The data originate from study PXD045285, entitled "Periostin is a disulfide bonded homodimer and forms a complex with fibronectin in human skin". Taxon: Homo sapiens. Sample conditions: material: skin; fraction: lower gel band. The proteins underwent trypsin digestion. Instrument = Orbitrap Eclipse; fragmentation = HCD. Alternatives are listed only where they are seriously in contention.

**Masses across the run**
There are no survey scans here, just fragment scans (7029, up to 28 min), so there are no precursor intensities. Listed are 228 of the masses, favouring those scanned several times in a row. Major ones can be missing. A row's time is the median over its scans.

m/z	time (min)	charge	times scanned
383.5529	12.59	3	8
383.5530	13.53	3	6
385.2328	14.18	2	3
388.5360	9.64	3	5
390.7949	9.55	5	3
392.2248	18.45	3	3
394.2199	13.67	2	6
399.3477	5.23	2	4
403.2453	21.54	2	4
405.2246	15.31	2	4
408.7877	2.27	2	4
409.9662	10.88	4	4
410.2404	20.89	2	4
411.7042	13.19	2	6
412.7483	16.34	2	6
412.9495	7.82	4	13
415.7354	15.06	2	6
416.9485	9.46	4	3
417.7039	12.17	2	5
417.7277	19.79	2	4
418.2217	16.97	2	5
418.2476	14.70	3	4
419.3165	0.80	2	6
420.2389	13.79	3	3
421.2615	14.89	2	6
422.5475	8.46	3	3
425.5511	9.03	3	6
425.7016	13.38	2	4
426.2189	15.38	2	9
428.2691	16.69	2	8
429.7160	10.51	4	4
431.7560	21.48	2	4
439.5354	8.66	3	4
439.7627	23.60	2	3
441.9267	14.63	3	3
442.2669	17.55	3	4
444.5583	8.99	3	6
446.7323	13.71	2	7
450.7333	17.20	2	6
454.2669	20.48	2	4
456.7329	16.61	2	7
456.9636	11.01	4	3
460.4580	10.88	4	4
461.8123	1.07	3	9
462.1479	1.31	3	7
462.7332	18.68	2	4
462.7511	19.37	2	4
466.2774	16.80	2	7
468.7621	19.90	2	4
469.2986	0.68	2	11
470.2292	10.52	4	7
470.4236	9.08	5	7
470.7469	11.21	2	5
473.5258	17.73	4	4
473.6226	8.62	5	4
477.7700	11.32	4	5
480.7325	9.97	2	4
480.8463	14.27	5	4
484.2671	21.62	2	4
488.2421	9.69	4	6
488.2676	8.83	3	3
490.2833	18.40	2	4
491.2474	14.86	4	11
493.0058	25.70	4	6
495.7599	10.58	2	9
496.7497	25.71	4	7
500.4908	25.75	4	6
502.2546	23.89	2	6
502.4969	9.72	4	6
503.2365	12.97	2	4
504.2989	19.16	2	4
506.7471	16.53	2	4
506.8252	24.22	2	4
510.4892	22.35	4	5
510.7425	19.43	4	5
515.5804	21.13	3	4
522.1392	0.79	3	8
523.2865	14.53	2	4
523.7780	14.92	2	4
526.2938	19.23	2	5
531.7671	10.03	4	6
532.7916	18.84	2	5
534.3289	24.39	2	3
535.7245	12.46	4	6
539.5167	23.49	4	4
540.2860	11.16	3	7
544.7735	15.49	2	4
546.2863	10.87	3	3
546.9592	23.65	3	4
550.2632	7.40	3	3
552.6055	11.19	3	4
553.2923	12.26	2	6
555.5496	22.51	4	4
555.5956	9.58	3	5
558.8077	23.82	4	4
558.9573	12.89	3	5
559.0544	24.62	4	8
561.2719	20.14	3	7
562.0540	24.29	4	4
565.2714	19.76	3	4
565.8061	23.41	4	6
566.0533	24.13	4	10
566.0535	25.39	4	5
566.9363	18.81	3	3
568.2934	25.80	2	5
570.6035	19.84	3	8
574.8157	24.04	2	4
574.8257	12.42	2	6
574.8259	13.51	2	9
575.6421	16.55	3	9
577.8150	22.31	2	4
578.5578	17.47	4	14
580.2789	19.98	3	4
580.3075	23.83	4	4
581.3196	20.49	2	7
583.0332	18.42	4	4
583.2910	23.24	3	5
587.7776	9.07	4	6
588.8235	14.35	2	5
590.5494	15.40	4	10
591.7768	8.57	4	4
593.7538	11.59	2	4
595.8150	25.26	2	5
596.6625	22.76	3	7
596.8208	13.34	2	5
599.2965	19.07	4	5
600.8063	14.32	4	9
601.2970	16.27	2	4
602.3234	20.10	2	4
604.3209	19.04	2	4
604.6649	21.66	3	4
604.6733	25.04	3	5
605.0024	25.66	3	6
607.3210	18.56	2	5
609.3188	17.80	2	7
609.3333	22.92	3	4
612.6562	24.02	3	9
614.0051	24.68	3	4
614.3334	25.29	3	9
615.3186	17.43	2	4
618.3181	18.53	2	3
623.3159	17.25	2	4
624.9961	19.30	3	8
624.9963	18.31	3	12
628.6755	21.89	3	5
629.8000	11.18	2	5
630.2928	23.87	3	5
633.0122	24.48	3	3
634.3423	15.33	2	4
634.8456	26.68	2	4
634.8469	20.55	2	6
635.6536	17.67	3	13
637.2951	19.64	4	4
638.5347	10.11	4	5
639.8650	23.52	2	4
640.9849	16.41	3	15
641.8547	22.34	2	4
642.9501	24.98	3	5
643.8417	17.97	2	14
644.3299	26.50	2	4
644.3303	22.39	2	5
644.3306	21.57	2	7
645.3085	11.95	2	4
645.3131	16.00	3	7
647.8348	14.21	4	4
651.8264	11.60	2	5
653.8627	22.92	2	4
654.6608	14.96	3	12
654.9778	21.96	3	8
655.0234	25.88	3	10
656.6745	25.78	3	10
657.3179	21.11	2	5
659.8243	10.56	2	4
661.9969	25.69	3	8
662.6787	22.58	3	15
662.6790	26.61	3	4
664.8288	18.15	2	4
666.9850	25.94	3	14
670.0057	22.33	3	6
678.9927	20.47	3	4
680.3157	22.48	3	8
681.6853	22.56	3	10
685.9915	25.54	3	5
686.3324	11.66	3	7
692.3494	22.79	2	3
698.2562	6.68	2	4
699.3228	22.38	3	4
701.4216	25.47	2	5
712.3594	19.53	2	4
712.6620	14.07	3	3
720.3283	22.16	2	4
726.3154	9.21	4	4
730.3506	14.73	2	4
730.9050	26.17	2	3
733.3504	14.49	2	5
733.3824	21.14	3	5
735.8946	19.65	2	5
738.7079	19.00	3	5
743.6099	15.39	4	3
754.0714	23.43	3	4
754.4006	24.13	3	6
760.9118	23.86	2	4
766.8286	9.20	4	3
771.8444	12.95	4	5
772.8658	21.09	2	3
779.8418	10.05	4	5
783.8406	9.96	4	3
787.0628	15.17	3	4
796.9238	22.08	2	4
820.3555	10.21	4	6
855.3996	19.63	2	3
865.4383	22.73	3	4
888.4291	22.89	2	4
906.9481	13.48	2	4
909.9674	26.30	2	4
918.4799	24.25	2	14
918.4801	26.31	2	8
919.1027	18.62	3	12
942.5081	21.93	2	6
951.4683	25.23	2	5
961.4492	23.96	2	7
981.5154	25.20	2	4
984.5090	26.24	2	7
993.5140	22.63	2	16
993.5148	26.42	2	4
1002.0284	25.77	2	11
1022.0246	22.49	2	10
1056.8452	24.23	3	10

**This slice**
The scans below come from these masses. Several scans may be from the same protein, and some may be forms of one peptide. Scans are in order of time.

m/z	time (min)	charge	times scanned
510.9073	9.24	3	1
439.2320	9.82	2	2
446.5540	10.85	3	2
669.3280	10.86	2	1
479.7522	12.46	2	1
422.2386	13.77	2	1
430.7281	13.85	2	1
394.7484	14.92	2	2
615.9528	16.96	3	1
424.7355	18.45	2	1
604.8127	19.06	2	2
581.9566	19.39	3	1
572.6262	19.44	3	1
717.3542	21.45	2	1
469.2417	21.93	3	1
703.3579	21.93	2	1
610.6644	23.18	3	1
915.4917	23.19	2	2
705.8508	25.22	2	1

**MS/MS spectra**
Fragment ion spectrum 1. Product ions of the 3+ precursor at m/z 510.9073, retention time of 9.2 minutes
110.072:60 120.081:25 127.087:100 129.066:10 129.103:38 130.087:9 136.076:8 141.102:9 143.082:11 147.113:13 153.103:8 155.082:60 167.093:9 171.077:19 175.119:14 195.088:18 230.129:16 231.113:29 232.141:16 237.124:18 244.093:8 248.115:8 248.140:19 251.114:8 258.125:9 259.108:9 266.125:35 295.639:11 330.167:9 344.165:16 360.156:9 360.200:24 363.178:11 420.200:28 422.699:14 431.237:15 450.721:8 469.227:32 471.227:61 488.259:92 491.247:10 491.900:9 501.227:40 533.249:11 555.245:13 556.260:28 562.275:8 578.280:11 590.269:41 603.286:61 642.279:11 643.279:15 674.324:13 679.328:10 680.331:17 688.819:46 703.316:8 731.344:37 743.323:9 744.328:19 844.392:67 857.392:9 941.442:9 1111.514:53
Potential peptides:
1. GPAGHP[+15.9949]GPP[+15.9949]GADGAQGR (strong, 90%)
From: Collagen alpha-3(V) chain (COL5A3, P25940)
Fragment ions:
110.072 60 imm(H)
120.081 25 unknown
127.087 100 a2
129.066 10 int. AG
129.103 38 unknown
130.087 9 unknown
136.076 8 unknown
141.102 9 unknown
143.082 11 int. P[+15.9949]G-CO
147.113 13 unknown
153.103 8 unknown
155.082 60 b2
167.093 9 int. GH-CO
171.077 19 int. P[+15.9949]G
175.119 14 y1
195.088 18 int. GH
230.129 16 unknown
231.113 29 unknown
232.141 16 y2
237.124 18 unknown
244.093 8 int. GAD
248.115 8 unknown
248.140 19 unknown
251.114 8 int. HP[+15.9949]
258.125 9 b6-H2O^2
259.108 9 unknown
266.125 35 int. AGH
295.639 11 b7^2
330.167 9 unknown
344.165 16 b8^2
360.156 9 unknown
360.200 24 y3
363.178 11 int. PAGH
420.200 28 b5
422.699 14 y9^2
431.237 15 y4
450.721 8 unknown
469.227 32 unknown
471.227 61 y10^2
488.259 92 y5
491.247 10 unknown
491.900 9 y16^3
501.227 40 unknown
533.249 11 b6
555.245 13 unknown
556.260 28 y12^2
562.275 8 a7
578.280 11 unknown
590.269 41 b7
603.286 61 y6
642.279 11 unknown
643.279 15 unknown
674.324 13 y7
679.328 10 unknown
680.331 17 unknown
688.819 46 y15^2
703.316 8 unknown
731.344 37 y8
743.323 9 unknown
744.328 19 unknown
844.392 67 y9
857.392 9 b10
941.442 9 y10
1111.514 53 y12

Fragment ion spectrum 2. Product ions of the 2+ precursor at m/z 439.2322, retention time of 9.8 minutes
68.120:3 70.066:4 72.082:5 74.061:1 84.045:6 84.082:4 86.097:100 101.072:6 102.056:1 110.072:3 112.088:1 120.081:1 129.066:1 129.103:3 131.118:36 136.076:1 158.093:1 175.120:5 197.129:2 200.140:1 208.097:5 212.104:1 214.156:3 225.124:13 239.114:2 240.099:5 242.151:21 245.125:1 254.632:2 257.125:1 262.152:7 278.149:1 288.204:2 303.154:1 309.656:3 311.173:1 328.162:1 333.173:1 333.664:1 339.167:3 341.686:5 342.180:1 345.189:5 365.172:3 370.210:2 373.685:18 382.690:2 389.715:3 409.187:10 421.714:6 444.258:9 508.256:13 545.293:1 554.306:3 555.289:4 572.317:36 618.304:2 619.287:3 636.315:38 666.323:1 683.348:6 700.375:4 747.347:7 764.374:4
Potential peptides:
1. LQQVM[+15.9949]SR (very strong, 99%)
From: Spectrin beta chain, erythrocytic (SPTB, P11277)
Fragment ions:
68.120 3 unknown
70.066 4 unknown
72.082 5 imm(V)
74.061 1 unknown
84.045 6 imm(Q-NH3)
84.082 4 unknown
86.097 100 imm(L/I)
101.072 6 imm(Q)
102.056 1 unknown
110.072 3 unknown
112.088 1 imm(R-NH3)
120.081 1 unknown
129.066 1 unknown
129.103 3 unknown
131.118 36 unknown
136.076 1 unknown
158.093 1 y1-NH3
175.120 5 y1
197.129 2 unknown
200.140 1 unknown
208.097 5 unknown
212.104 1 unknown
214.156 3 a2
225.124 13 b2-NH3
239.114 2 unknown
240.099 5 unknown
242.151 21 b2
245.125 1 y2-NH3
254.632 2 y4^2
257.125 1 int. QQ
262.152 7 y2
278.149 1 unknown
288.204 2 unknown
303.154 1 unknown
309.656 3 y5-H2O^2
311.173 1 unknown
328.162 1 unknown
333.173 1 unknown
333.664 1 unknown
339.167 3 unknown
341.686 5 unknown
342.180 1 unknown
345.189 5 y3-CH4SO
365.172 3 unknown
370.210 2 b3
373.685 18 y6-H2O^2
382.690 2 y6^2
389.715 3 unknown
409.187 10 y3
421.714 6 unknown
444.258 9 y4-CH4SO
508.256 13 y4
545.293 1 unknown
554.306 3 unknown
555.289 4 unknown
572.317 36 y5-CH4SO
618.304 2 y5-H2O
619.287 3 y5-NH3
636.315 38 y5
666.323 1 unknown
683.348 6 unknown
700.375 4 y6-CH4SO
747.347 7 y6-NH3
764.374 4 y6

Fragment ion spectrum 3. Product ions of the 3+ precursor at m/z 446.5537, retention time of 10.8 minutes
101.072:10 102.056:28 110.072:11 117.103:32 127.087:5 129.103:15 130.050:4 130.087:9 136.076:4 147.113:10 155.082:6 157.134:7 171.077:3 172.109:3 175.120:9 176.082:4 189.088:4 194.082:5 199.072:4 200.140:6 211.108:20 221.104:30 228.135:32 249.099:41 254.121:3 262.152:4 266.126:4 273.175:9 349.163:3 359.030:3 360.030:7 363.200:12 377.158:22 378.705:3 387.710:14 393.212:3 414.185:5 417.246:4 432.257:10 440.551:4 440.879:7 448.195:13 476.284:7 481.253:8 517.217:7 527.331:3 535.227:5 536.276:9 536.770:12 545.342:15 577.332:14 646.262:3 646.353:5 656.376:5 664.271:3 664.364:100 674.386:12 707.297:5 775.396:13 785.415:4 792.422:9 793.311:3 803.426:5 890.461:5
Potential peptides:
1. [-17.0265]-QHQASEEIREK (very strong, 99%)
From: Spectrin beta chain, erythrocytic (SPTB, P11277)
Fragment ions:
101.072 10 imm(Q)
102.056 28 imm(E)
110.072 11 imm(H)
117.103 32 unknown
127.087 5 unknown
129.103 15 y1-H2O
130.050 4 unknown
130.087 9 y1-NH3
136.076 4 unknown
147.113 10 y1
155.082 6 unknown
157.134 7 unknown
171.077 3 unknown
172.109 3 unknown
175.120 9 unknown
176.082 4 unknown
189.088 4 unknown
194.082 5 unknown
199.072 4 unknown
200.140 6 unknown
211.108 20 unknown
221.104 30 a2
228.135 32 unknown
249.099 41 b2
254.121 3 unknown
262.152 4 unknown
266.126 4 unknown
273.175 9 y4^2
349.163 3 a3
359.030 3 unknown
360.030 7 unknown
363.200 12 unknown
377.158 22 b3
378.705 3 unknown
387.710 14 unknown
393.212 3 y6-H2O^2
414.185 5 unknown
417.246 4 unknown
432.257 10 y3
440.551 4 precursor-H2O^3
440.879 7 precursor-NH3^3
448.195 13 b4
476.284 7 unknown
481.253 8 y8^2
517.217 7 b5-H2O
527.331 3 y4-H2O
535.227 5 b5
536.276 9 y9-H2O^2
536.770 12 y9-NH3^2
545.342 15 y4
577.332 14 unknown
646.262 3 b6-H2O
646.353 5 unknown
656.376 5 y5-H2O
664.271 3 b6
664.364 100 unknown
674.386 12 y5
707.297 5 unknown
775.396 13 unknown
785.415 4 y6-H2O
792.422 9 unknown
793.311 3 b7
803.426 5 y6
890.461 5 y7

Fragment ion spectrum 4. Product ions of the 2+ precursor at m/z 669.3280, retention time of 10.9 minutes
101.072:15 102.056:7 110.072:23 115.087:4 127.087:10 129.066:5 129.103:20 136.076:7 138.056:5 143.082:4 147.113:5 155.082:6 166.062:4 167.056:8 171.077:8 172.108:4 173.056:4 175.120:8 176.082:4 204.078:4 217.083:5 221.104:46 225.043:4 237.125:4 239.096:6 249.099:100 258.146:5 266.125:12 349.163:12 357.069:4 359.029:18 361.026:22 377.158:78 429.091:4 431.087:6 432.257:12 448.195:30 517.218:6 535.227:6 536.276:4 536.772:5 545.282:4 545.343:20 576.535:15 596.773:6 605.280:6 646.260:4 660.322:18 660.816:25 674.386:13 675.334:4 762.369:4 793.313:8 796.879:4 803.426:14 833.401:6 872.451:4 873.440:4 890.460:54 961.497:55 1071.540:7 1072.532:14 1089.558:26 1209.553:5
Same neutral mass as scan 3, at another charge and at about the same time. Recurring here: that scan's b5, b7, y1, y3, y4, y5, y6 and y7.
Potential peptides:
1. [-17.0265]-QHQASEEIREK (very strong, 99%)
From: Spectrin beta chain, erythrocytic (SPTB, P11277)
Fragment ions:
101.072 15 imm(Q)
102.056 7 imm(E)
110.072 23 imm(H)
115.087 4 unknown
127.087 10 unknown
129.066 5 unknown
129.103 20 y1-H2O
136.076 7 unknown
138.056 5 unknown
143.082 4 unknown
147.113 5 y1
155.082 6 unknown
166.062 4 unknown
167.056 8 unknown
171.077 8 unknown
172.108 4 unknown
173.056 4 unknown
175.120 8 unknown
176.082 4 unknown
204.078 4 unknown
217.083 5 int. SE
221.104 46 a2
225.043 4 unknown
237.125 4 unknown
239.096 6 unknown
249.099 100 b2
258.146 5 y2-H2O
266.125 12 int. HQ
349.163 12 a3
357.069 4 unknown
359.029 18 unknown
361.026 22 unknown
377.158 78 b3
429.091 4 unknown
431.087 6 unknown
432.257 12 y3
448.195 30 b4
517.218 6 b5-H2O
535.227 6 b5
536.276 4 y9-H2O^2
536.772 5 y9-NH3^2
545.282 4 y9^2
545.343 20 y4
576.535 15 unknown
596.773 6 unknown
605.280 6 unknown
646.260 4 b6-H2O
660.322 18 precursor-H2O^2
660.816 25 precursor-NH3^2
674.386 13 y5
675.334 4 unknown
762.369 4 unknown
793.313 8 b7
796.879 4 unknown
803.426 14 y6
833.401 6 unknown
872.451 4 y7-H2O
873.440 4 y7-NH3
890.460 54 y7
961.497 55 y8
1071.540 7 y9-H2O
1072.532 14 y9-NH3
1089.558 26 y9
1209.553 5 unknown

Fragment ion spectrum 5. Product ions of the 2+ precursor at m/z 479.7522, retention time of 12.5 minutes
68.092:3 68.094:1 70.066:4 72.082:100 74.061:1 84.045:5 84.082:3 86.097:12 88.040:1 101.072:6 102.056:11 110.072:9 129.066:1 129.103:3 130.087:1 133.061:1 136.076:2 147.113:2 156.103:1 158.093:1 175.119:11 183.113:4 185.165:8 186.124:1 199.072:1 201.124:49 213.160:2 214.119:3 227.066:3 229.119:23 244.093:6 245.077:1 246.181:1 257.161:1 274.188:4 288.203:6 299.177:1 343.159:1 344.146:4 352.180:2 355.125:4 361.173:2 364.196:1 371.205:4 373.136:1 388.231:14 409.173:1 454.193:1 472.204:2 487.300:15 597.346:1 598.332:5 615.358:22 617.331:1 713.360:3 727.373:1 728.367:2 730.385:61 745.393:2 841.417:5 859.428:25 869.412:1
Potential peptides:
1. VEDQVNVR (very strong, 99%)
From: Spectrin beta chain, erythrocytic (SPTB, P11277)
Fragment ions:
68.092 3 unknown
68.094 1 unknown
70.066 4 unknown
72.082 100 imm(V)
74.061 1 unknown
84.045 5 imm(E-H2O)
84.082 3 unknown
86.097 12 unknown
88.040 1 imm(D)
101.072 6 imm(Q)
102.056 11 imm(E)
110.072 9 unknown
129.066 1 unknown
129.103 3 unknown
130.087 1 unknown
133.061 1 unknown
136.076 2 unknown
147.113 2 unknown
156.103 1 unknown
158.093 1 y1-NH3
175.119 11 y1
183.113 4 unknown
185.165 8 unknown
186.124 1 int. VN-CO
199.072 1 unknown
201.124 49 a2
213.160 2 unknown
214.119 3 int. VN
227.066 3 int. ED-H2O
229.119 23 b2
244.093 6 int. DQ
245.077 1 int. ED
246.181 1 unknown
257.161 1 y2-NH3
274.188 4 y2
288.203 6 unknown
299.177 1 unknown
343.159 1 int. DQV
344.146 4 b3
352.180 2 unknown
355.125 4 int. EDQ-H2O
361.173 2 unknown
364.196 1 unknown
371.205 4 y3-NH3
373.136 1 int. EDQ
388.231 14 y3
409.173 1 unknown
454.193 1 b4-H2O
472.204 2 b4
487.300 15 y4
597.346 1 unknown
598.332 5 y5-NH3
615.358 22 y5
617.331 1 unknown
713.360 3 y6-NH3
727.373 1 unknown
728.367 2 unknown
730.385 61 y6
745.393 2 unknown
841.417 5 y7-H2O
859.428 25 y7
869.412 1 unknown

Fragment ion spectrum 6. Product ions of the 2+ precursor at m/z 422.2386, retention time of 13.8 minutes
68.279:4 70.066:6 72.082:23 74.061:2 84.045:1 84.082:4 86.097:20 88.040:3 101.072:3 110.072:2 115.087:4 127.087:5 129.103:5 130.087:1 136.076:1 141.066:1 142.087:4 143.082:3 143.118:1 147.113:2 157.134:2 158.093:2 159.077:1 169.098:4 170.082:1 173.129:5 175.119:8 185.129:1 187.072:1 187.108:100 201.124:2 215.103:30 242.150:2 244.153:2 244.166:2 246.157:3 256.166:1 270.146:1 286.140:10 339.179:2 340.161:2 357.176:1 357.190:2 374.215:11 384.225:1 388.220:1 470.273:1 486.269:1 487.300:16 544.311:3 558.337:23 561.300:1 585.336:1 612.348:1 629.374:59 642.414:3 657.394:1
Potential peptides:
1. DVAAIQAR (very strong, 99%)
From: Spectrin beta chain, erythrocytic (SPTB, P11277)
Fragment ions:
68.279 4 unknown
70.066 6 unknown
72.082 23 imm(V)
74.061 2 unknown
84.045 1 imm(Q-NH3)
84.082 4 unknown
86.097 20 imm(L/I)
88.040 3 a1
101.072 3 imm(Q)
110.072 2 unknown
115.087 4 int. AA-CO
127.087 5 unknown
129.103 5 unknown
130.087 1 unknown
136.076 1 unknown
141.066 1 unknown
142.087 4 unknown
143.082 3 int. AA
143.118 1 unknown
147.113 2 unknown
157.134 2 int. AI-CO
158.093 2 y1-NH3
159.077 1 unknown
169.098 4 unknown
170.082 1 unknown
173.129 5 unknown
175.119 8 y1
185.129 1 int. AI
187.072 1 unknown
187.108 100 a2
201.124 2 unknown
215.103 30 b2
242.150 2 int. IQ
244.153 2 y4^2
244.166 2 unknown
246.157 3 y2
256.166 1 int. AAI
270.146 1 unknown
286.140 10 b3
339.179 2 unknown
340.161 2 unknown
357.176 1 b4
357.190 2 y3-NH3
374.215 11 y3
384.225 1 int. AAIQ
388.220 1 unknown
470.273 1 y4-NH3
486.269 1 unknown
487.300 16 y4
544.311 3 unknown
558.337 23 y5
561.300 1 unknown
585.336 1 unknown
612.348 1 y6-NH3
629.374 59 y6
642.414 3 unknown
657.394 1 unknown

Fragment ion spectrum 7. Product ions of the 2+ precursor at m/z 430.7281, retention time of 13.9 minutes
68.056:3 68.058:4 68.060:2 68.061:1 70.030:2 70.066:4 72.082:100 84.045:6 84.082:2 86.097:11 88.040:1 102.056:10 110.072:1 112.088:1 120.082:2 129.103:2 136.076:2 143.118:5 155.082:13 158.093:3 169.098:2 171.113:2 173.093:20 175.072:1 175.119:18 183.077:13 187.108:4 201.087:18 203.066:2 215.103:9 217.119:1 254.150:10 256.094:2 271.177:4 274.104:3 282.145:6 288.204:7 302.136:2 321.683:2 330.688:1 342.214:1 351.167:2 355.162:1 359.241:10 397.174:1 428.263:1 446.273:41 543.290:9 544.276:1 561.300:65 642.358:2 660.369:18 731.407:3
Potential peptides:
1. EAVDSALR (very strong, 99%)
From: Spectrin beta chain, erythrocytic (SPTB, P11277)
Fragment ions:
68.056 3 unknown
68.058 4 unknown
68.060 2 unknown
68.061 1 unknown
70.030 2 unknown
70.066 4 unknown
72.082 100 imm(V)
84.045 6 imm(E-H2O)
84.082 2 unknown
86.097 11 imm(L/I)
88.040 1 imm(D)
102.056 10 a1
110.072 1 unknown
112.088 1 imm(R-NH3)
120.082 2 unknown
129.103 2 unknown
136.076 2 unknown
143.118 5 int. AV-CO
155.082 13 unknown
158.093 3 y1-NH3
169.098 2 unknown
171.113 2 int. AV
173.093 20 a2
175.072 1 int. DS-CO
175.119 18 y1
183.077 13 b2-H2O
187.108 4 int. VD-CO
201.087 18 b2
203.066 2 int. DS
215.103 9 int. VD
217.119 1 unknown
254.150 10 unknown
256.094 2 int. DSA-H2O
271.177 4 y2-NH3
274.104 3 int. DSA
282.145 6 b3-H2O
288.204 7 y2
302.136 2 int. VDS
321.683 2 y6-H2O^2
330.688 1 y6^2
342.214 1 y3-NH3
351.167 2 unknown
355.162 1 unknown
359.241 10 y3
397.174 1 b4-H2O
428.263 1 y4-H2O
446.273 41 y4
543.290 9 y5-H2O
544.276 1 y5-NH3
561.300 65 y5
642.358 2 y6-H2O
660.369 18 y6
731.407 3 y7

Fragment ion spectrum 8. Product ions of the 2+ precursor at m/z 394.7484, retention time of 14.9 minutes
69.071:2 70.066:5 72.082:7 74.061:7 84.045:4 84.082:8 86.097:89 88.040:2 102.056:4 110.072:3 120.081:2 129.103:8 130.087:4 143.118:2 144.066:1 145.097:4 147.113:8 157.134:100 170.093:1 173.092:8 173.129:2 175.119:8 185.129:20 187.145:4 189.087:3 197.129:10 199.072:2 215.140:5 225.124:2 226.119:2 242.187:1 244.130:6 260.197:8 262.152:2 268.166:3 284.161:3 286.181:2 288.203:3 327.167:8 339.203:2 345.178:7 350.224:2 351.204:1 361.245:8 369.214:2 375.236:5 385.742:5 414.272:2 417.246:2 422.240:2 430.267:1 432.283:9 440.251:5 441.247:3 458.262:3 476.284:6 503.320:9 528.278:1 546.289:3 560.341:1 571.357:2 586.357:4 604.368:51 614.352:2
Potential peptides:
1. AITAATLK (very strong, 99%)
From: Spectrin beta chain, erythrocytic (SPTB, P11277)
Fragment ions:
69.071 2 unknown
70.066 5 unknown
72.082 7 unknown
74.061 7 imm(T)
84.045 4 unknown
84.082 8 imm(K-NH3)
86.097 89 imm(L/I)
88.040 2 unknown
102.056 4 unknown
110.072 3 unknown
120.081 2 unknown
129.103 8 y1-H2O
130.087 4 y1-NH3
143.118 2 unknown
144.066 1 unknown
145.097 4 int. TA-CO
147.113 8 y1
157.134 100 a2
170.093 1 unknown
173.092 8 int. TA
173.129 2 unknown
175.119 8 unknown
185.129 20 b2
187.145 4 int. IT-CO
189.087 3 unknown
197.129 10 int. IT-H2O
199.072 2 unknown
215.140 5 int. IT
225.124 2 unknown
226.119 2 int. TAA-H2O
242.187 1 y2-H2O
244.130 6 int. TAA
260.197 8 y2
262.152 2 unknown
268.166 3 b3-H2O
284.161 3 unknown
286.181 2 unknown
288.203 3 unknown
327.167 8 unknown
339.203 2 b4-H2O
345.178 7 int. TAAT
350.224 2 y7-H2O^2
351.204 1 unknown
361.245 8 y3
369.214 2 unknown
375.236 5 unknown
385.742 5 precursor-H2O^2
414.272 2 y4-H2O
417.246 2 unknown
422.240 2 unknown
430.267 1 unknown
432.283 9 y4
440.251 5 unknown
441.247 3 unknown
458.262 3 unknown
476.284 6 unknown
503.320 9 y5
528.278 1 unknown
546.289 3 unknown
560.341 1 unknown
571.357 2 unknown
586.357 4 y6-H2O
604.368 51 y6
614.352 2 unknown

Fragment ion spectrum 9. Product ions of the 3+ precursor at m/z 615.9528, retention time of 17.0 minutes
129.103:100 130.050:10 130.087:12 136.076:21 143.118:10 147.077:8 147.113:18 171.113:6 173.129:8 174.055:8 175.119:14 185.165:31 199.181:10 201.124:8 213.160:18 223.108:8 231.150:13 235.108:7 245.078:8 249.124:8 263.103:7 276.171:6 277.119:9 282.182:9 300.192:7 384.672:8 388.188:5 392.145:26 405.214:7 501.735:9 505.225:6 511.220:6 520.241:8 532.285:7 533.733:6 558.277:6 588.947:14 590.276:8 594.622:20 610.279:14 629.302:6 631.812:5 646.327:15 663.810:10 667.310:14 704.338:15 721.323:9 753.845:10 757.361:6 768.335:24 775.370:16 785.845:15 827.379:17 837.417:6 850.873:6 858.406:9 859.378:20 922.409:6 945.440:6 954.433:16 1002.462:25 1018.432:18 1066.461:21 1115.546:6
Potential peptides:
1. KFEDFLGSM[+15.9949]ENNRDK (very strong, 99%)
From: Spectrin beta chain, erythrocytic (SPTB, P11277)
Fragment ions:
129.103 100 y1-H2O
130.050 10 unknown
130.087 12 y1-NH3
136.076 21 unknown
143.118 10 unknown
147.077 8 unknown
147.113 18 y1
171.113 6 unknown
173.129 8 unknown
174.055 8 unknown
175.119 14 unknown
185.165 31 unknown
199.181 10 unknown
201.124 8 unknown
213.160 18 unknown
223.108 8 unknown
231.150 13 unknown
235.108 7 unknown
245.078 8 unknown
249.124 8 unknown
263.103 7 unknown
276.171 6 b2
277.119 9 unknown
282.182 9 unknown
300.192 7 unknown
384.672 8 unknown
388.188 5 y6^2
392.145 26 int. FED
405.214 7 b3
501.735 9 y9-CH4SO^2
505.225 6 y8^2
511.220 6 unknown
520.241 8 b4
532.285 7 y4
533.733 6 y9^2
558.277 6 y10-CH4SO^2
588.947 14 unknown
590.276 8 y10^2
594.622 20 precursor-CH4SO^3
610.279 14 precursor-NH3^3
629.302 6 y5-NH3
631.812 5 y11-CH4SO^2
646.327 15 y5
663.810 10 y11^2
667.310 14 b5
704.338 15 unknown
721.323 9 y12^2
753.845 10 y13-CH4SO^2
757.361 6 y6-H2O
768.335 24 unknown
775.370 16 y6
785.845 15 y13^2
827.379 17 y14-CH4SO^2
837.417 6 b7
850.873 6 y14-NH3^2
858.406 9 y7-CH4SO
859.378 20 y14^2
922.409 6 y7
945.440 6 y8-CH4SO
954.433 16 unknown
1002.462 25 y9-CH4SO
1018.432 18 unknown
1066.461 21 y9
1115.546 6 y10-CH4SO

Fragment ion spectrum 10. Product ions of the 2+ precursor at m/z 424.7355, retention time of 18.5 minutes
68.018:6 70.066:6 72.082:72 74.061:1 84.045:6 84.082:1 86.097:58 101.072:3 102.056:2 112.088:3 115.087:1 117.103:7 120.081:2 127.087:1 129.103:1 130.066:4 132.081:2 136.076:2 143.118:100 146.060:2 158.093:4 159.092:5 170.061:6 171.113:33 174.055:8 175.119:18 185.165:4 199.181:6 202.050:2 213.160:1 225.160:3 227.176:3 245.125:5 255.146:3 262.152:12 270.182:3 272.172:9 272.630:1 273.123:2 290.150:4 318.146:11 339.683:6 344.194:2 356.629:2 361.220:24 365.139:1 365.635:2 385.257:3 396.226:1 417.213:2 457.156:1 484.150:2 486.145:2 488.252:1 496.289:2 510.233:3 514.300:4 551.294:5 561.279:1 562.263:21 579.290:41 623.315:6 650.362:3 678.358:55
Potential peptides:
1. GLVW[+31.9898]VSR (strong, 90%)
From: Immunoglobulin heavy variable 3-74 (IGHV3-74, A0A0B4J1X5)
Fragment ions:
68.018 6 unknown
70.066 6 unknown
72.082 72 imm(V)
74.061 1 unknown
84.045 6 unknown
84.082 1 unknown
86.097 58 imm(L/I)
101.072 3 unknown
102.056 2 unknown
112.088 3 imm(R-NH3)
115.087 1 unknown
117.103 7 unknown
120.081 2 unknown
127.087 1 unknown
129.103 1 unknown
130.066 4 unknown
132.081 2 unknown
136.076 2 unknown
143.118 100 a2
146.060 2 unknown
158.093 4 y1-NH3
159.092 5 imm(W)
170.061 6 unknown
171.113 33 b2
174.055 8 unknown
175.119 18 y1
185.165 4 int. LV-CO
199.181 6 unknown
202.050 2 unknown
213.160 1 int. LV
225.160 3 unknown
227.176 3 unknown
245.125 5 y2-NH3
255.146 3 unknown
262.152 12 y2
270.182 3 b3
272.172 9 unknown
272.630 1 unknown
273.123 2 unknown
290.150 4 y4^2
318.146 11 int. VW[+31.9898]
339.683 6 y5^2
344.194 2 y3-NH3
356.629 2 unknown
361.220 24 y3
365.139 1 unknown
365.635 2 unknown
385.257 3 unknown
396.226 1 y6^2
417.213 2 int. VW[+31.9898]V
457.156 1 unknown
484.150 2 unknown
486.145 2 unknown
488.252 1 b4
496.289 2 unknown
510.233 3 unknown
514.300 4 unknown
551.294 5 unknown
561.279 1 y4-H2O
562.263 21 y4-NH3
579.290 41 y4
623.315 6 unknown
650.362 3 unknown
678.358 55 y5

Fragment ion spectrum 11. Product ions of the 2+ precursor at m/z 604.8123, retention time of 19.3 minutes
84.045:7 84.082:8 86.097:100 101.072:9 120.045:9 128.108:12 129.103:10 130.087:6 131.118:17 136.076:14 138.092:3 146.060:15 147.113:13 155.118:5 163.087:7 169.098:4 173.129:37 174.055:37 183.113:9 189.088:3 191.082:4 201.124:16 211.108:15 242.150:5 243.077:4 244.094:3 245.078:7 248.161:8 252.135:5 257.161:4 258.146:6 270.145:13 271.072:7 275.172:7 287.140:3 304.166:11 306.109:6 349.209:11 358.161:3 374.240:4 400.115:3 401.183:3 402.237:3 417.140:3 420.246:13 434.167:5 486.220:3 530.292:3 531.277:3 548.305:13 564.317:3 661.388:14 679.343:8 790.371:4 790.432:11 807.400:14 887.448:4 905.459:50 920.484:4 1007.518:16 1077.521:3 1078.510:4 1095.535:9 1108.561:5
Potential peptides:
1. LW[+3.9949]DELQATTK (strong, 90%)
From: Spectrin beta chain, erythrocytic (SPTB, P11277)
Fragment ions:
84.045 7 imm(E-H2O)
84.082 8 imm(K-NH3)
86.097 100 imm(L/I)
101.072 9 imm(Q)
120.045 9 unknown
128.108 12 unknown
129.103 10 y1-H2O
130.087 6 y1-NH3
131.118 17 unknown
136.076 14 unknown
138.092 3 unknown
146.060 15 unknown
147.113 13 y1
155.118 5 unknown
163.087 7 unknown
169.098 4 unknown
173.129 37 unknown
174.055 37 unknown
183.113 9 unknown
189.088 3 unknown
191.082 4 unknown
201.124 16 unknown
211.108 15 unknown
242.150 5 int. LQ
243.077 4 unknown
244.094 3 unknown
245.078 7 int. DE
248.161 8 y2
252.135 5 unknown
257.161 4 unknown
258.146 6 unknown
270.145 13 unknown
271.072 7 unknown
275.172 7 unknown
287.140 3 unknown
304.166 11 b2
306.109 6 int. W[+3.9949]D
349.209 11 y3
358.161 3 int. DEL
374.240 4 unknown
400.115 3 unknown
401.183 3 b3-H2O
402.237 3 y4-H2O
417.140 3 unknown
420.246 13 y4
434.167 5 unknown
486.220 3 int. DELQ
530.292 3 y5-H2O
531.277 3 y5-NH3
548.305 13 y5
564.317 3 unknown
661.388 14 y6
679.343 8 unknown
790.371 4 unknown
790.432 11 y7
807.400 14 unknown
887.448 4 y8-H2O
905.459 50 y8
920.484 4 unknown
1007.518 16 unknown
1077.521 3 y9-H2O
1078.510 4 y9-NH3
1095.535 9 y9
1108.561 5 unknown

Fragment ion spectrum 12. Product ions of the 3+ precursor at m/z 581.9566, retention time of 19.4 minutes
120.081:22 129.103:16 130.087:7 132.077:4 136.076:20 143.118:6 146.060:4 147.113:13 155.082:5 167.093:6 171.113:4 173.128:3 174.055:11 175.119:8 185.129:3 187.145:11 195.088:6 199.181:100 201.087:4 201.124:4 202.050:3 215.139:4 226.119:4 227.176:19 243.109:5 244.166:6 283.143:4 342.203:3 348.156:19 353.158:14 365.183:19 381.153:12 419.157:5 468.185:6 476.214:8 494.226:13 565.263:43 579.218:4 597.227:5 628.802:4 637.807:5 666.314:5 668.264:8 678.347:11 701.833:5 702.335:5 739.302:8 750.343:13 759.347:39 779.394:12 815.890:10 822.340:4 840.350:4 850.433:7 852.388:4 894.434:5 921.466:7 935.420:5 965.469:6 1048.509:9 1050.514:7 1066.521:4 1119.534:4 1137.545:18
Potential peptides:
1. LIDAGHSEAATIAEW[+31.9898]K (strong, 90%)
From: Spectrin beta chain, erythrocytic (SPTB, P11277)
Fragment ions:
120.081 22 unknown
129.103 16 y1-H2O
130.087 7 y1-NH3
132.077 4 unknown
136.076 20 unknown
143.118 6 unknown
146.060 4 unknown
147.113 13 y1
155.082 5 unknown
167.093 6 int. GH-CO
171.113 4 unknown
173.128 3 unknown
174.055 11 unknown
175.119 8 unknown
185.129 3 int. IA
187.145 11 int. TI-CO
195.088 6 int. GH
199.181 100 a2
201.087 4 int. EA
201.124 4 unknown
202.050 3 unknown
215.139 4 int. TI
226.119 4 unknown
227.176 19 b2
243.109 5 unknown
244.166 6 unknown
283.143 4 unknown
342.203 3 b3
348.156 19 y2-NH3
353.158 14 int. AGHS
365.183 19 y2
381.153 12 int. DAGH
419.157 5 int. AEW[+31.9898]
468.185 6 unknown
476.214 8 y3-H2O
494.226 13 y3
565.263 43 y4
579.218 4 unknown
597.227 5 unknown
628.802 4 y11-H2O^2
637.807 5 y11^2
666.314 5 y12^2
668.264 8 unknown
678.347 11 y5
701.833 5 y13^2
702.335 5 y13^2 iso1
739.302 8 unknown
750.343 13 y14-H2O^2
759.347 39 y14^2
779.394 12 y6
815.890 10 y15^2
822.340 4 unknown
840.350 4 unknown
850.433 7 y7
852.388 4 unknown
894.434 5 b9
921.466 7 y8
935.420 5 unknown
965.469 6 b10
1048.509 9 b11-H2O
1050.514 7 y9
1066.521 4 b11
1119.534 4 y10-H2O
1137.545 18 y10

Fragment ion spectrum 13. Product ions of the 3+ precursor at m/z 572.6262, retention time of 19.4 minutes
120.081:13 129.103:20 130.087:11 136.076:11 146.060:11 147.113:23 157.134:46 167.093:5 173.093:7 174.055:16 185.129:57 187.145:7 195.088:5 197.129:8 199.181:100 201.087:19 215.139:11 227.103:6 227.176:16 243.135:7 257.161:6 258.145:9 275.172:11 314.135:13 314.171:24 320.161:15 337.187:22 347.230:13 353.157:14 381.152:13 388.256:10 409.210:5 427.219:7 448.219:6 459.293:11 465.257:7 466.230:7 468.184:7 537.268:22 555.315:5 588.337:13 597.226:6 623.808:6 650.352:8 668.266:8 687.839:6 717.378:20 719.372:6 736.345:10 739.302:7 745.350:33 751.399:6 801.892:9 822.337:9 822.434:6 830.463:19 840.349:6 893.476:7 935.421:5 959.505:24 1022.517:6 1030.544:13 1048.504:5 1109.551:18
Compared with scan 12, this peptide measures about 27.99 Da lighter. Shared peaks include that scan's b2 and y1. Moved by the same mass: that scan's y2 to 337.187, y3 to 466.230, y4 to 537.268, y5 to 650.352, y6 to 751.399.
Potential peptides:
1. LIDAGHSEAATIAEW[+3.9949]K (strong, 90%)
From: Spectrin beta chain, erythrocytic (SPTB, P11277)
Fragment ions:
120.081 13 unknown
129.103 20 y1-H2O
130.087 11 y1-NH3
136.076 11 unknown
146.060 11 unknown
147.113 23 y1
157.134 46 unknown
167.093 5 unknown
173.093 7 unknown
174.055 16 unknown
185.129 57 unknown
187.145 7 unknown
195.088 5 unknown
197.129 8 unknown
199.181 100 a2
201.087 19 unknown
215.139 11 unknown
227.103 6 unknown
227.176 16 b2
243.135 7 unknown
257.161 6 unknown
258.145 9 unknown
275.172 11 unknown
314.135 13 unknown
314.171 24 int. IAE
320.161 15 y2-NH3
337.187 22 y2
347.230 13 unknown
353.157 14 int. AGHS
381.152 13 int. DAGH
388.256 10 unknown
409.210 5 unknown
427.219 7 unknown
448.219 6 y3-H2O
459.293 11 unknown
465.257 7 unknown
466.230 7 y3
468.184 7 unknown
537.268 22 y4
555.315 5 unknown
588.337 13 unknown
597.226 6 unknown
623.808 6 y11^2
650.352 8 y5
668.266 8 unknown
687.839 6 y13^2
717.378 20 unknown
719.372 6 unknown
736.345 10 y14-H2O^2
739.302 7 unknown
745.350 33 y14^2
751.399 6 y6
801.892 9 y15^2
822.337 9 unknown
822.434 6 y7
830.463 19 unknown
840.349 6 unknown
893.476 7 y8
935.421 5 unknown
959.505 24 unknown
1022.517 6 y9
1030.544 13 unknown
1048.504 5 b11-H2O
1109.551 18 y10

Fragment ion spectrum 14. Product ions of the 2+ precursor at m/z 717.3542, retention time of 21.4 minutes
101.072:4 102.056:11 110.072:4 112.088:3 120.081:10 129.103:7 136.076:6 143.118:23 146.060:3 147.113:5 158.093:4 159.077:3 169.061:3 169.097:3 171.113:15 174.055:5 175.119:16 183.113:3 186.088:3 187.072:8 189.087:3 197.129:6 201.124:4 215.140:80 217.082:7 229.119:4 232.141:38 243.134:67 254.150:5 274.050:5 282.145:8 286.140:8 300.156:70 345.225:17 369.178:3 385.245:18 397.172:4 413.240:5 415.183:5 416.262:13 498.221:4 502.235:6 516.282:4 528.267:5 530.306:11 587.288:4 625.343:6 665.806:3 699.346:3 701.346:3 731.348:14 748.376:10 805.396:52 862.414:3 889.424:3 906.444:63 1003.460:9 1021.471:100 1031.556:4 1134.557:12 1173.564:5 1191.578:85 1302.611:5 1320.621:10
Potential peptides:
1. LEGLDTGW[+31.9898]NALGR (strong, 90%)
From: Spectrin beta chain, erythrocytic (SPTB, P11277)
Fragment ions:
101.072 4 unknown
102.056 11 imm(E)
110.072 4 unknown
112.088 3 imm(R-NH3)
120.081 10 unknown
129.103 7 unknown
136.076 6 unknown
143.118 23 int. GL-CO
146.060 3 unknown
147.113 5 unknown
158.093 4 y1-NH3
159.077 3 int. TG
169.061 3 int. EG-H2O
169.097 3 unknown
171.113 15 int. GL
174.055 5 unknown
175.119 16 y1
183.113 3 unknown
186.088 3 int. NA
187.072 8 int. EG
189.087 3 int. DT-CO
197.129 6 unknown
201.124 4 int. LD-CO
215.140 80 a2
217.082 7 int. DT
229.119 4 int. LD
232.141 38 y2
243.134 67 b2
254.150 5 unknown
274.050 5 unknown
282.145 8 b3-H2O
286.140 8 int. GLD
300.156 70 b3
345.225 17 y3
369.178 3 unknown
385.245 18 a4
397.172 4 unknown
413.240 5 b4
415.183 5 int. EGLD
416.262 13 y4
498.221 4 unknown
502.235 6 y9-H2O^2
516.282 4 unknown
528.267 5 b5
530.306 11 y5
587.288 4 y11-H2O^2
625.343 6 unknown
665.806 3 unknown
699.346 3 unknown
701.346 3 unknown
731.348 14 y6-NH3
748.376 10 y6
805.396 52 y7
862.414 3 unknown
889.424 3 y8-NH3
906.444 63 y8
1003.460 9 y9-H2O
1021.471 100 y9
1031.556 4 unknown
1134.557 12 y10
1173.564 5 y11-H2O
1191.578 85 y11
1302.611 5 y12-H2O
1320.621 10 y12

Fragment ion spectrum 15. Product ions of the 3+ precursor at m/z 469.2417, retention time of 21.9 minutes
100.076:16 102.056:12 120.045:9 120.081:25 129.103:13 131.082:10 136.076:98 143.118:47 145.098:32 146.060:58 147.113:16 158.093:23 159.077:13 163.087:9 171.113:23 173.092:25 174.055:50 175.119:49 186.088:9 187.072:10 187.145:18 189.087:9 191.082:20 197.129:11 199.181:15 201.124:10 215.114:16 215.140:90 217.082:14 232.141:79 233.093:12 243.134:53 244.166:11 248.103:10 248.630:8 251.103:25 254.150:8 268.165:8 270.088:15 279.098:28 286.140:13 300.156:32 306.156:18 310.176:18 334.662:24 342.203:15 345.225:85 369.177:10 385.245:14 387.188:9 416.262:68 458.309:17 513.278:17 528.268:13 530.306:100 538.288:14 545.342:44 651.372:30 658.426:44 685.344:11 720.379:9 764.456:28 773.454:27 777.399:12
Relative to scan 14, this peptide measures about 27.99 Da lighter. The peaks in common include scan 14's b2, b3, b5, y1, y2, y3, y4 and y5. Shifted by that mass: scan 14's y6 to 720.379, y7 to 777.399.
Potential peptides:
1. LEGLDTGW[+3.9949]NALGR (strong, 90%)
From: Spectrin beta chain, erythrocytic (SPTB, P11277)
Fragment ions:
100.076 16 unknown
102.056 12 imm(E)
120.045 9 unknown
120.081 25 unknown
129.103 13 unknown
131.082 10 unknown
136.076 98 unknown
143.118 47 unknown
145.098 32 unknown
146.060 58 unknown
147.113 16 unknown
158.093 23 y1-NH3
159.077 13 unknown
163.087 9 unknown
171.113 23 unknown
173.092 25 unknown
174.055 50 unknown
175.119 49 y1
186.088 9 unknown
187.072 10 unknown
187.145 18 unknown
189.087 9 unknown
191.082 20 unknown
197.129 11 unknown
199.181 15 unknown
201.124 10 unknown
215.114 16 y2-NH3
215.140 90 a2
217.082 14 unknown
232.141 79 y2
233.093 12 unknown
243.134 53 b2
244.166 11 unknown
248.103 10 unknown
248.630 8 unknown
251.103 25 unknown
254.150 8 unknown
268.165 8 unknown
270.088 15 unknown
279.098 28 unknown
286.140 13 int. GLD
300.156 32 b3
306.156 18 unknown
310.176 18 unknown
334.662 24 unknown
342.203 15 unknown
345.225 85 y3
369.177 10 unknown
385.245 14 unknown
387.188 9 int. GLDT
416.262 68 y4
458.309 17 unknown
513.278 17 y5-NH3
528.268 13 b5
530.306 100 y5
538.288 14 unknown
545.342 44 unknown
651.372 30 unknown
658.426 44 unknown
685.344 11 unknown
720.379 9 y6
764.456 28 unknown
773.454 27 unknown
777.399 12 y7

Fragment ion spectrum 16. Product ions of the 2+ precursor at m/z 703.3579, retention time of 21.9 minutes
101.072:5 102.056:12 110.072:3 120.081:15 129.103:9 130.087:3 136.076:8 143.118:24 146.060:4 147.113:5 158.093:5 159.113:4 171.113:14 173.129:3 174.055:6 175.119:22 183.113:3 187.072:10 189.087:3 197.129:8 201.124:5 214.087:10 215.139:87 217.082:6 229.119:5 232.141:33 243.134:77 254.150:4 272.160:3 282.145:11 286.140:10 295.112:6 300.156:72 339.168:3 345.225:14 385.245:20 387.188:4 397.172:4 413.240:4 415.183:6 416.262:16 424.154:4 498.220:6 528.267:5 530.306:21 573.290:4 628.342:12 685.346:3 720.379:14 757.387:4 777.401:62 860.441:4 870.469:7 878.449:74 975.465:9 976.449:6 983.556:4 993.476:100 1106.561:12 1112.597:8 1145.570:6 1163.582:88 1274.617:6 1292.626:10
The same neutral mass as scan 15, at another charge and at about the same time. The peaks in common include scan 15's b5, y1, y2, y3, y4, y5, y6 and y7.
Potential peptides:
1. LEGLDTGW[+3.9949]NALGR (strong, 90%)
From: Spectrin beta chain, erythrocytic (SPTB, P11277)
Fragment ions:
101.072 5 unknown
102.056 12 imm(E)
110.072 3 unknown
120.081 15 unknown
129.103 9 unknown
130.087 3 unknown
136.076 8 unknown
143.118 24 int. GL-CO
146.060 4 unknown
147.113 5 unknown
158.093 5 y1-NH3
159.113 4 unknown
171.113 14 int. GL
173.129 3 unknown
174.055 6 unknown
175.119 22 y1
183.113 3 unknown
187.072 10 int. EG
189.087 3 int. DT-CO
197.129 8 unknown
201.124 5 int. LD-CO
214.087 10 unknown
215.139 87 a2
217.082 6 int. DT
229.119 5 int. LD
232.141 33 y2
243.134 77 b2
254.150 4 unknown
272.160 3 a3
282.145 11 b3-H2O
286.140 10 int. GLD
295.112 6 unknown
300.156 72 b3
339.168 3 unknown
345.225 14 y3
385.245 20 a4
387.188 4 int. GLDT
397.172 4 unknown
413.240 4 b4
415.183 6 int. EGLD
416.262 16 y4
424.154 4 unknown
498.220 6 unknown
528.267 5 b5
530.306 21 y5
573.290 4 y11-H2O^2
628.342 12 unknown
685.346 3 unknown
720.379 14 y6
757.387 4 unknown
777.401 62 y7
860.441 4 y8-H2O
870.469 7 unknown
878.449 74 y8
975.465 9 y9-H2O
976.449 6 y9-NH3
983.556 4 unknown
993.476 100 y9
1106.561 12 y10
1112.597 8 unknown
1145.570 6 y11-H2O
1163.582 88 y11
1274.617 6 y12-H2O
1292.626 10 y12

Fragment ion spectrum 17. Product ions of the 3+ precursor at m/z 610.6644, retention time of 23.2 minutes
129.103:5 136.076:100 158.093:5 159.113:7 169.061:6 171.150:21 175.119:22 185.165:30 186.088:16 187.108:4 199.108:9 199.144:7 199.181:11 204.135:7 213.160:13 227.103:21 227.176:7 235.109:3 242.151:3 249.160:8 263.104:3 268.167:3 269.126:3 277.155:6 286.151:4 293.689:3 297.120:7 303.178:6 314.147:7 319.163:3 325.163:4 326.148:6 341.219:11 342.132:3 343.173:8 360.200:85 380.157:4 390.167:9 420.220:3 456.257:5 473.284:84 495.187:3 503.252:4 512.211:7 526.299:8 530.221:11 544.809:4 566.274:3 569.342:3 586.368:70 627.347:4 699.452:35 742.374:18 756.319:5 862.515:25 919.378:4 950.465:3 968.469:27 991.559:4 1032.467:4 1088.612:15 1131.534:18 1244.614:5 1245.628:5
Potential peptides:
1. VIQGQTDPEYLLLGQR (very strong, 99%)
From: Spectrin beta chain, erythrocytic (SPTB, P11277)
Fragment ions:
129.103 5 unknown
136.076 100 imm(Y)
158.093 5 y1-NH3
159.113 7 unknown
169.061 6 unknown
171.150 21 unknown
175.119 22 y1
185.165 30 a2
186.088 16 int. QG
187.108 4 unknown
199.108 9 int. PE-CO
199.144 7 unknown
199.181 11 int. LL-CO
204.135 7 unknown
213.160 13 b2
227.103 21 int. PE
227.176 7 int. LL
235.109 3 unknown
242.151 3 int. IQ
249.160 8 int. YL-CO
263.104 3 unknown
268.167 3 unknown
269.126 3 unknown
277.155 6 int. YL
286.151 4 y2-NH3
293.689 3 y5^2
297.120 7 unknown
303.178 6 y2
314.147 7 int. QGQ
319.163 3 unknown
325.163 4 unknown
326.148 6 unknown
341.219 11 b3
342.132 3 int. DPE
343.173 8 y3-NH3
360.200 85 y3
380.157 4 unknown
390.167 9 int. PEY
420.220 3 unknown
456.257 5 y4-NH3
473.284 84 y4
495.187 3 unknown
503.252 4 int. PEYL
512.211 7 unknown
526.299 8 b5
530.221 11 unknown
544.809 4 y9^2
566.274 3 unknown
569.342 3 y5-NH3
586.368 70 y5
627.347 4 b6
699.452 35 y6
742.374 18 b7
756.319 5 unknown
862.515 25 y7
919.378 4 unknown
950.465 3 b9-H2O
968.469 27 b9
991.559 4 y8
1032.467 4 unknown
1088.612 15 y9
1131.534 18 b10
1244.614 5 b11
1245.628 5 b11 iso1

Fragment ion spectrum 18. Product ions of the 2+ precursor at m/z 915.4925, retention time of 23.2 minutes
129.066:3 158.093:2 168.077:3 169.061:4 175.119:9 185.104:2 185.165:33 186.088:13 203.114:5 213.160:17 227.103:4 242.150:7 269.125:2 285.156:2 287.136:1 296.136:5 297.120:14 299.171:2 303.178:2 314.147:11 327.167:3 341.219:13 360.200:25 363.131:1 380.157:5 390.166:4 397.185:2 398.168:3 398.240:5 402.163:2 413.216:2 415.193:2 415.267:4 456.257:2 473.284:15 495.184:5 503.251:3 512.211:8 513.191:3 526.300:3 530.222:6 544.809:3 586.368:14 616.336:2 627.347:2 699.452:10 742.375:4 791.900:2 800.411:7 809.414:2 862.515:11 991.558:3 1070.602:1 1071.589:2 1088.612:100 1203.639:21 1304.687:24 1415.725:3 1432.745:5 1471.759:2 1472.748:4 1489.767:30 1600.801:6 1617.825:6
The same neutral mass as scan 17, at another charge and at about the same time. Recurring here: scan 17's y3, y4, y5, y6, y7, y8, y9 and y9^2.
Potential peptides:
1. VIQGQTDPEYLLLGQR (very strong, 99%)
From: Spectrin beta chain, erythrocytic (SPTB, P11277)
Fragment ions:
129.066 3 unknown
158.093 2 y1-NH3
168.077 3 unknown
169.061 4 unknown
175.119 9 y1
185.104 2 unknown
185.165 33 a2
186.088 13 int. QG
203.114 5 unknown
213.160 17 b2
227.103 4 int. PE
242.150 7 int. IQ
269.125 2 int. GQT-H2O
285.156 2 unknown
287.136 1 int. GQT
296.136 5 unknown
297.120 14 unknown
299.171 2 int. IQG
303.178 2 y2
314.147 11 int. QGQ
327.167 3 unknown
341.219 13 b3
360.200 25 y3
363.131 1 unknown
380.157 5 unknown
390.166 4 int. PEY
397.185 2 unknown
398.168 3 unknown
398.240 5 b4
402.163 2 int. GQTD
413.216 2 unknown
415.193 2 int. QGQT
415.267 4 unknown
456.257 2 y4-NH3
473.284 15 y4
495.184 5 unknown
503.251 3 int. PEYL
512.211 8 unknown
513.191 3 unknown
526.300 3 b5
530.222 6 unknown
544.809 3 y9^2
586.368 14 y5
616.336 2 int. PEYLL
627.347 2 b6
699.452 10 y6
742.375 4 b7
791.900 2 unknown
800.411 7 y14-H2O^2
809.414 2 y14^2
862.515 11 y7
991.558 3 y8
1070.602 1 y9-H2O
1071.589 2 y9-NH3
1088.612 100 y9
1203.639 21 y10
1304.687 24 y11
1415.725 3 y12-NH3
1432.745 5 y12
1471.759 2 y13-H2O
1472.748 4 y13-NH3
1489.767 30 y13
1600.801 6 y14-NH3
1617.825 6 y14

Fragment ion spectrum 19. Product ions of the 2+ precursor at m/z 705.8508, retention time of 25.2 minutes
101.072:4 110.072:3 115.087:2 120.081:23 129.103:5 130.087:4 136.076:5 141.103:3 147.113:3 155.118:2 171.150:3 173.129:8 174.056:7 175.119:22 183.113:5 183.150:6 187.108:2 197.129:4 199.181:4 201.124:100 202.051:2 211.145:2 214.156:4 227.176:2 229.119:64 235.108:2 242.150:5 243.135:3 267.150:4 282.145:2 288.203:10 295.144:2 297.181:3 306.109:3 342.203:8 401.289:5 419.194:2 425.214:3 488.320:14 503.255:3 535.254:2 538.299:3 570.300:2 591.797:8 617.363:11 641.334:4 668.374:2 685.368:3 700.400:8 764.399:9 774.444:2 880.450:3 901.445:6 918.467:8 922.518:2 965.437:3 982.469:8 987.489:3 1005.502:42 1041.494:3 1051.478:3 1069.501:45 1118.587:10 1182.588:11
Potential peptides:
1. DLLSW[+31.9898]M[+15.9949]ESIIR (strong, 90%)
From: Spectrin beta chain, erythrocytic (SPTB, P11277)
Fragment ions:
101.072 4 unknown
110.072 3 unknown
115.087 2 unknown
120.081 23 unknown
129.103 5 unknown
130.087 4 unknown
136.076 5 unknown
141.103 3 unknown
147.113 3 unknown
155.118 2 unknown
171.150 3 unknown
173.129 8 unknown
174.056 7 unknown
175.119 22 y1
183.113 5 unknown
183.150 6 unknown
187.108 2 unknown
197.129 4 unknown
199.181 4 int. LL-CO
201.124 100 a2
202.051 2 unknown
211.145 2 unknown
214.156 4 unknown
227.176 2 int. LL
229.119 64 b2
235.108 2 unknown
242.150 5 unknown
243.135 3 unknown
267.150 4 unknown
282.145 2 unknown
288.203 10 y2
295.144 2 unknown
297.181 3 unknown
306.109 3 int. SW[+31.9898]
342.203 8 b3
401.289 5 y3
419.194 2 int. LSW[+31.9898]
425.214 3 unknown
488.320 14 y4
503.255 3 y8-CH4SO^2
535.254 2 y8^2
538.299 3 unknown
570.300 2 unknown
591.797 8 y9^2
617.363 11 y5
641.334 4 unknown
668.374 2 unknown
685.368 3 unknown
700.400 8 y6-CH4SO
764.399 9 y6
774.444 2 unknown
880.450 3 unknown
901.445 6 unknown
918.467 8 y7-CH4SO
922.518 2 unknown
965.437 3 y7-NH3
982.469 8 y7
987.489 3 unknown
1005.502 42 y8-CH4SO
1041.494 3 unknown
1051.478 3 unknown
1069.501 45 y8
1118.587 10 y9-CH4SO
1182.588 11 y9

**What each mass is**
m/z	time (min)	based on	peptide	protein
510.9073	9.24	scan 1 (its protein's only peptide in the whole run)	GPAGHP[+15.9949]GPP[+15.9949]GADGAQGR	COL5A3 (rests on one peptide)
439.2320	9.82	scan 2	LQQVM[+15.9949]SR	SPTB
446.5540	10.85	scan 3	[-17.0265]-QHQASEEIREK	SPTB
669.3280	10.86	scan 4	[-17.0265]-QHQASEEIREK	SPTB
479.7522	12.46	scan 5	VEDQVNVR	SPTB
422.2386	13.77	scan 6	DVAAIQAR	SPTB
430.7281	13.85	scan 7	EAVDSALR	SPTB
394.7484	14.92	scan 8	AITAATLK	SPTB
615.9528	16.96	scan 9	KFEDFLGSM[+15.9949]ENNRDK	SPTB
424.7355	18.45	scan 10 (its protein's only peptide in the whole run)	GLVW[+31.9898]VSR	IGHV3-74 (rests on one peptide)
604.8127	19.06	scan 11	LW[+3.9949]DELQATTK	SPTB
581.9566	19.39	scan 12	LIDAGHSEAATIAEW[+31.9898]K	SPTB
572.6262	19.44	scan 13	LIDAGHSEAATIAEW[+3.9949]K	SPTB
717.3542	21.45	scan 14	LEGLDTGW[+31.9898]NALGR	SPTB
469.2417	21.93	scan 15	LEGLDTGW[+3.9949]NALGR	SPTB
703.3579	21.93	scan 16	LEGLDTGW[+3.9949]NALGR	SPTB
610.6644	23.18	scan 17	VIQGQTDPEYLLLGQR	SPTB
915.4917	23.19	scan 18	VIQGQTDPEYLLLGQR	SPTB
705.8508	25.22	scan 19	DLLSW[+31.9898]M[+15.9949]ESIIR	SPTB

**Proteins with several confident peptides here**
- Scans 2, 3, 4, 5, 6, 7, 8, 9, 11, 12, 13, 14, 15, 16, 17, 18 and 19: 12 peptides of Spectrin beta chain, erythrocytic (SPTB, P11277). These scans cover residues 586-593, 948-955, 1003-1010, 1127-1155, 1209-1223, 1360-1369, 1424-1431, 1757-1772, 1914-1924 and 1973-1990 of its 2137 residues.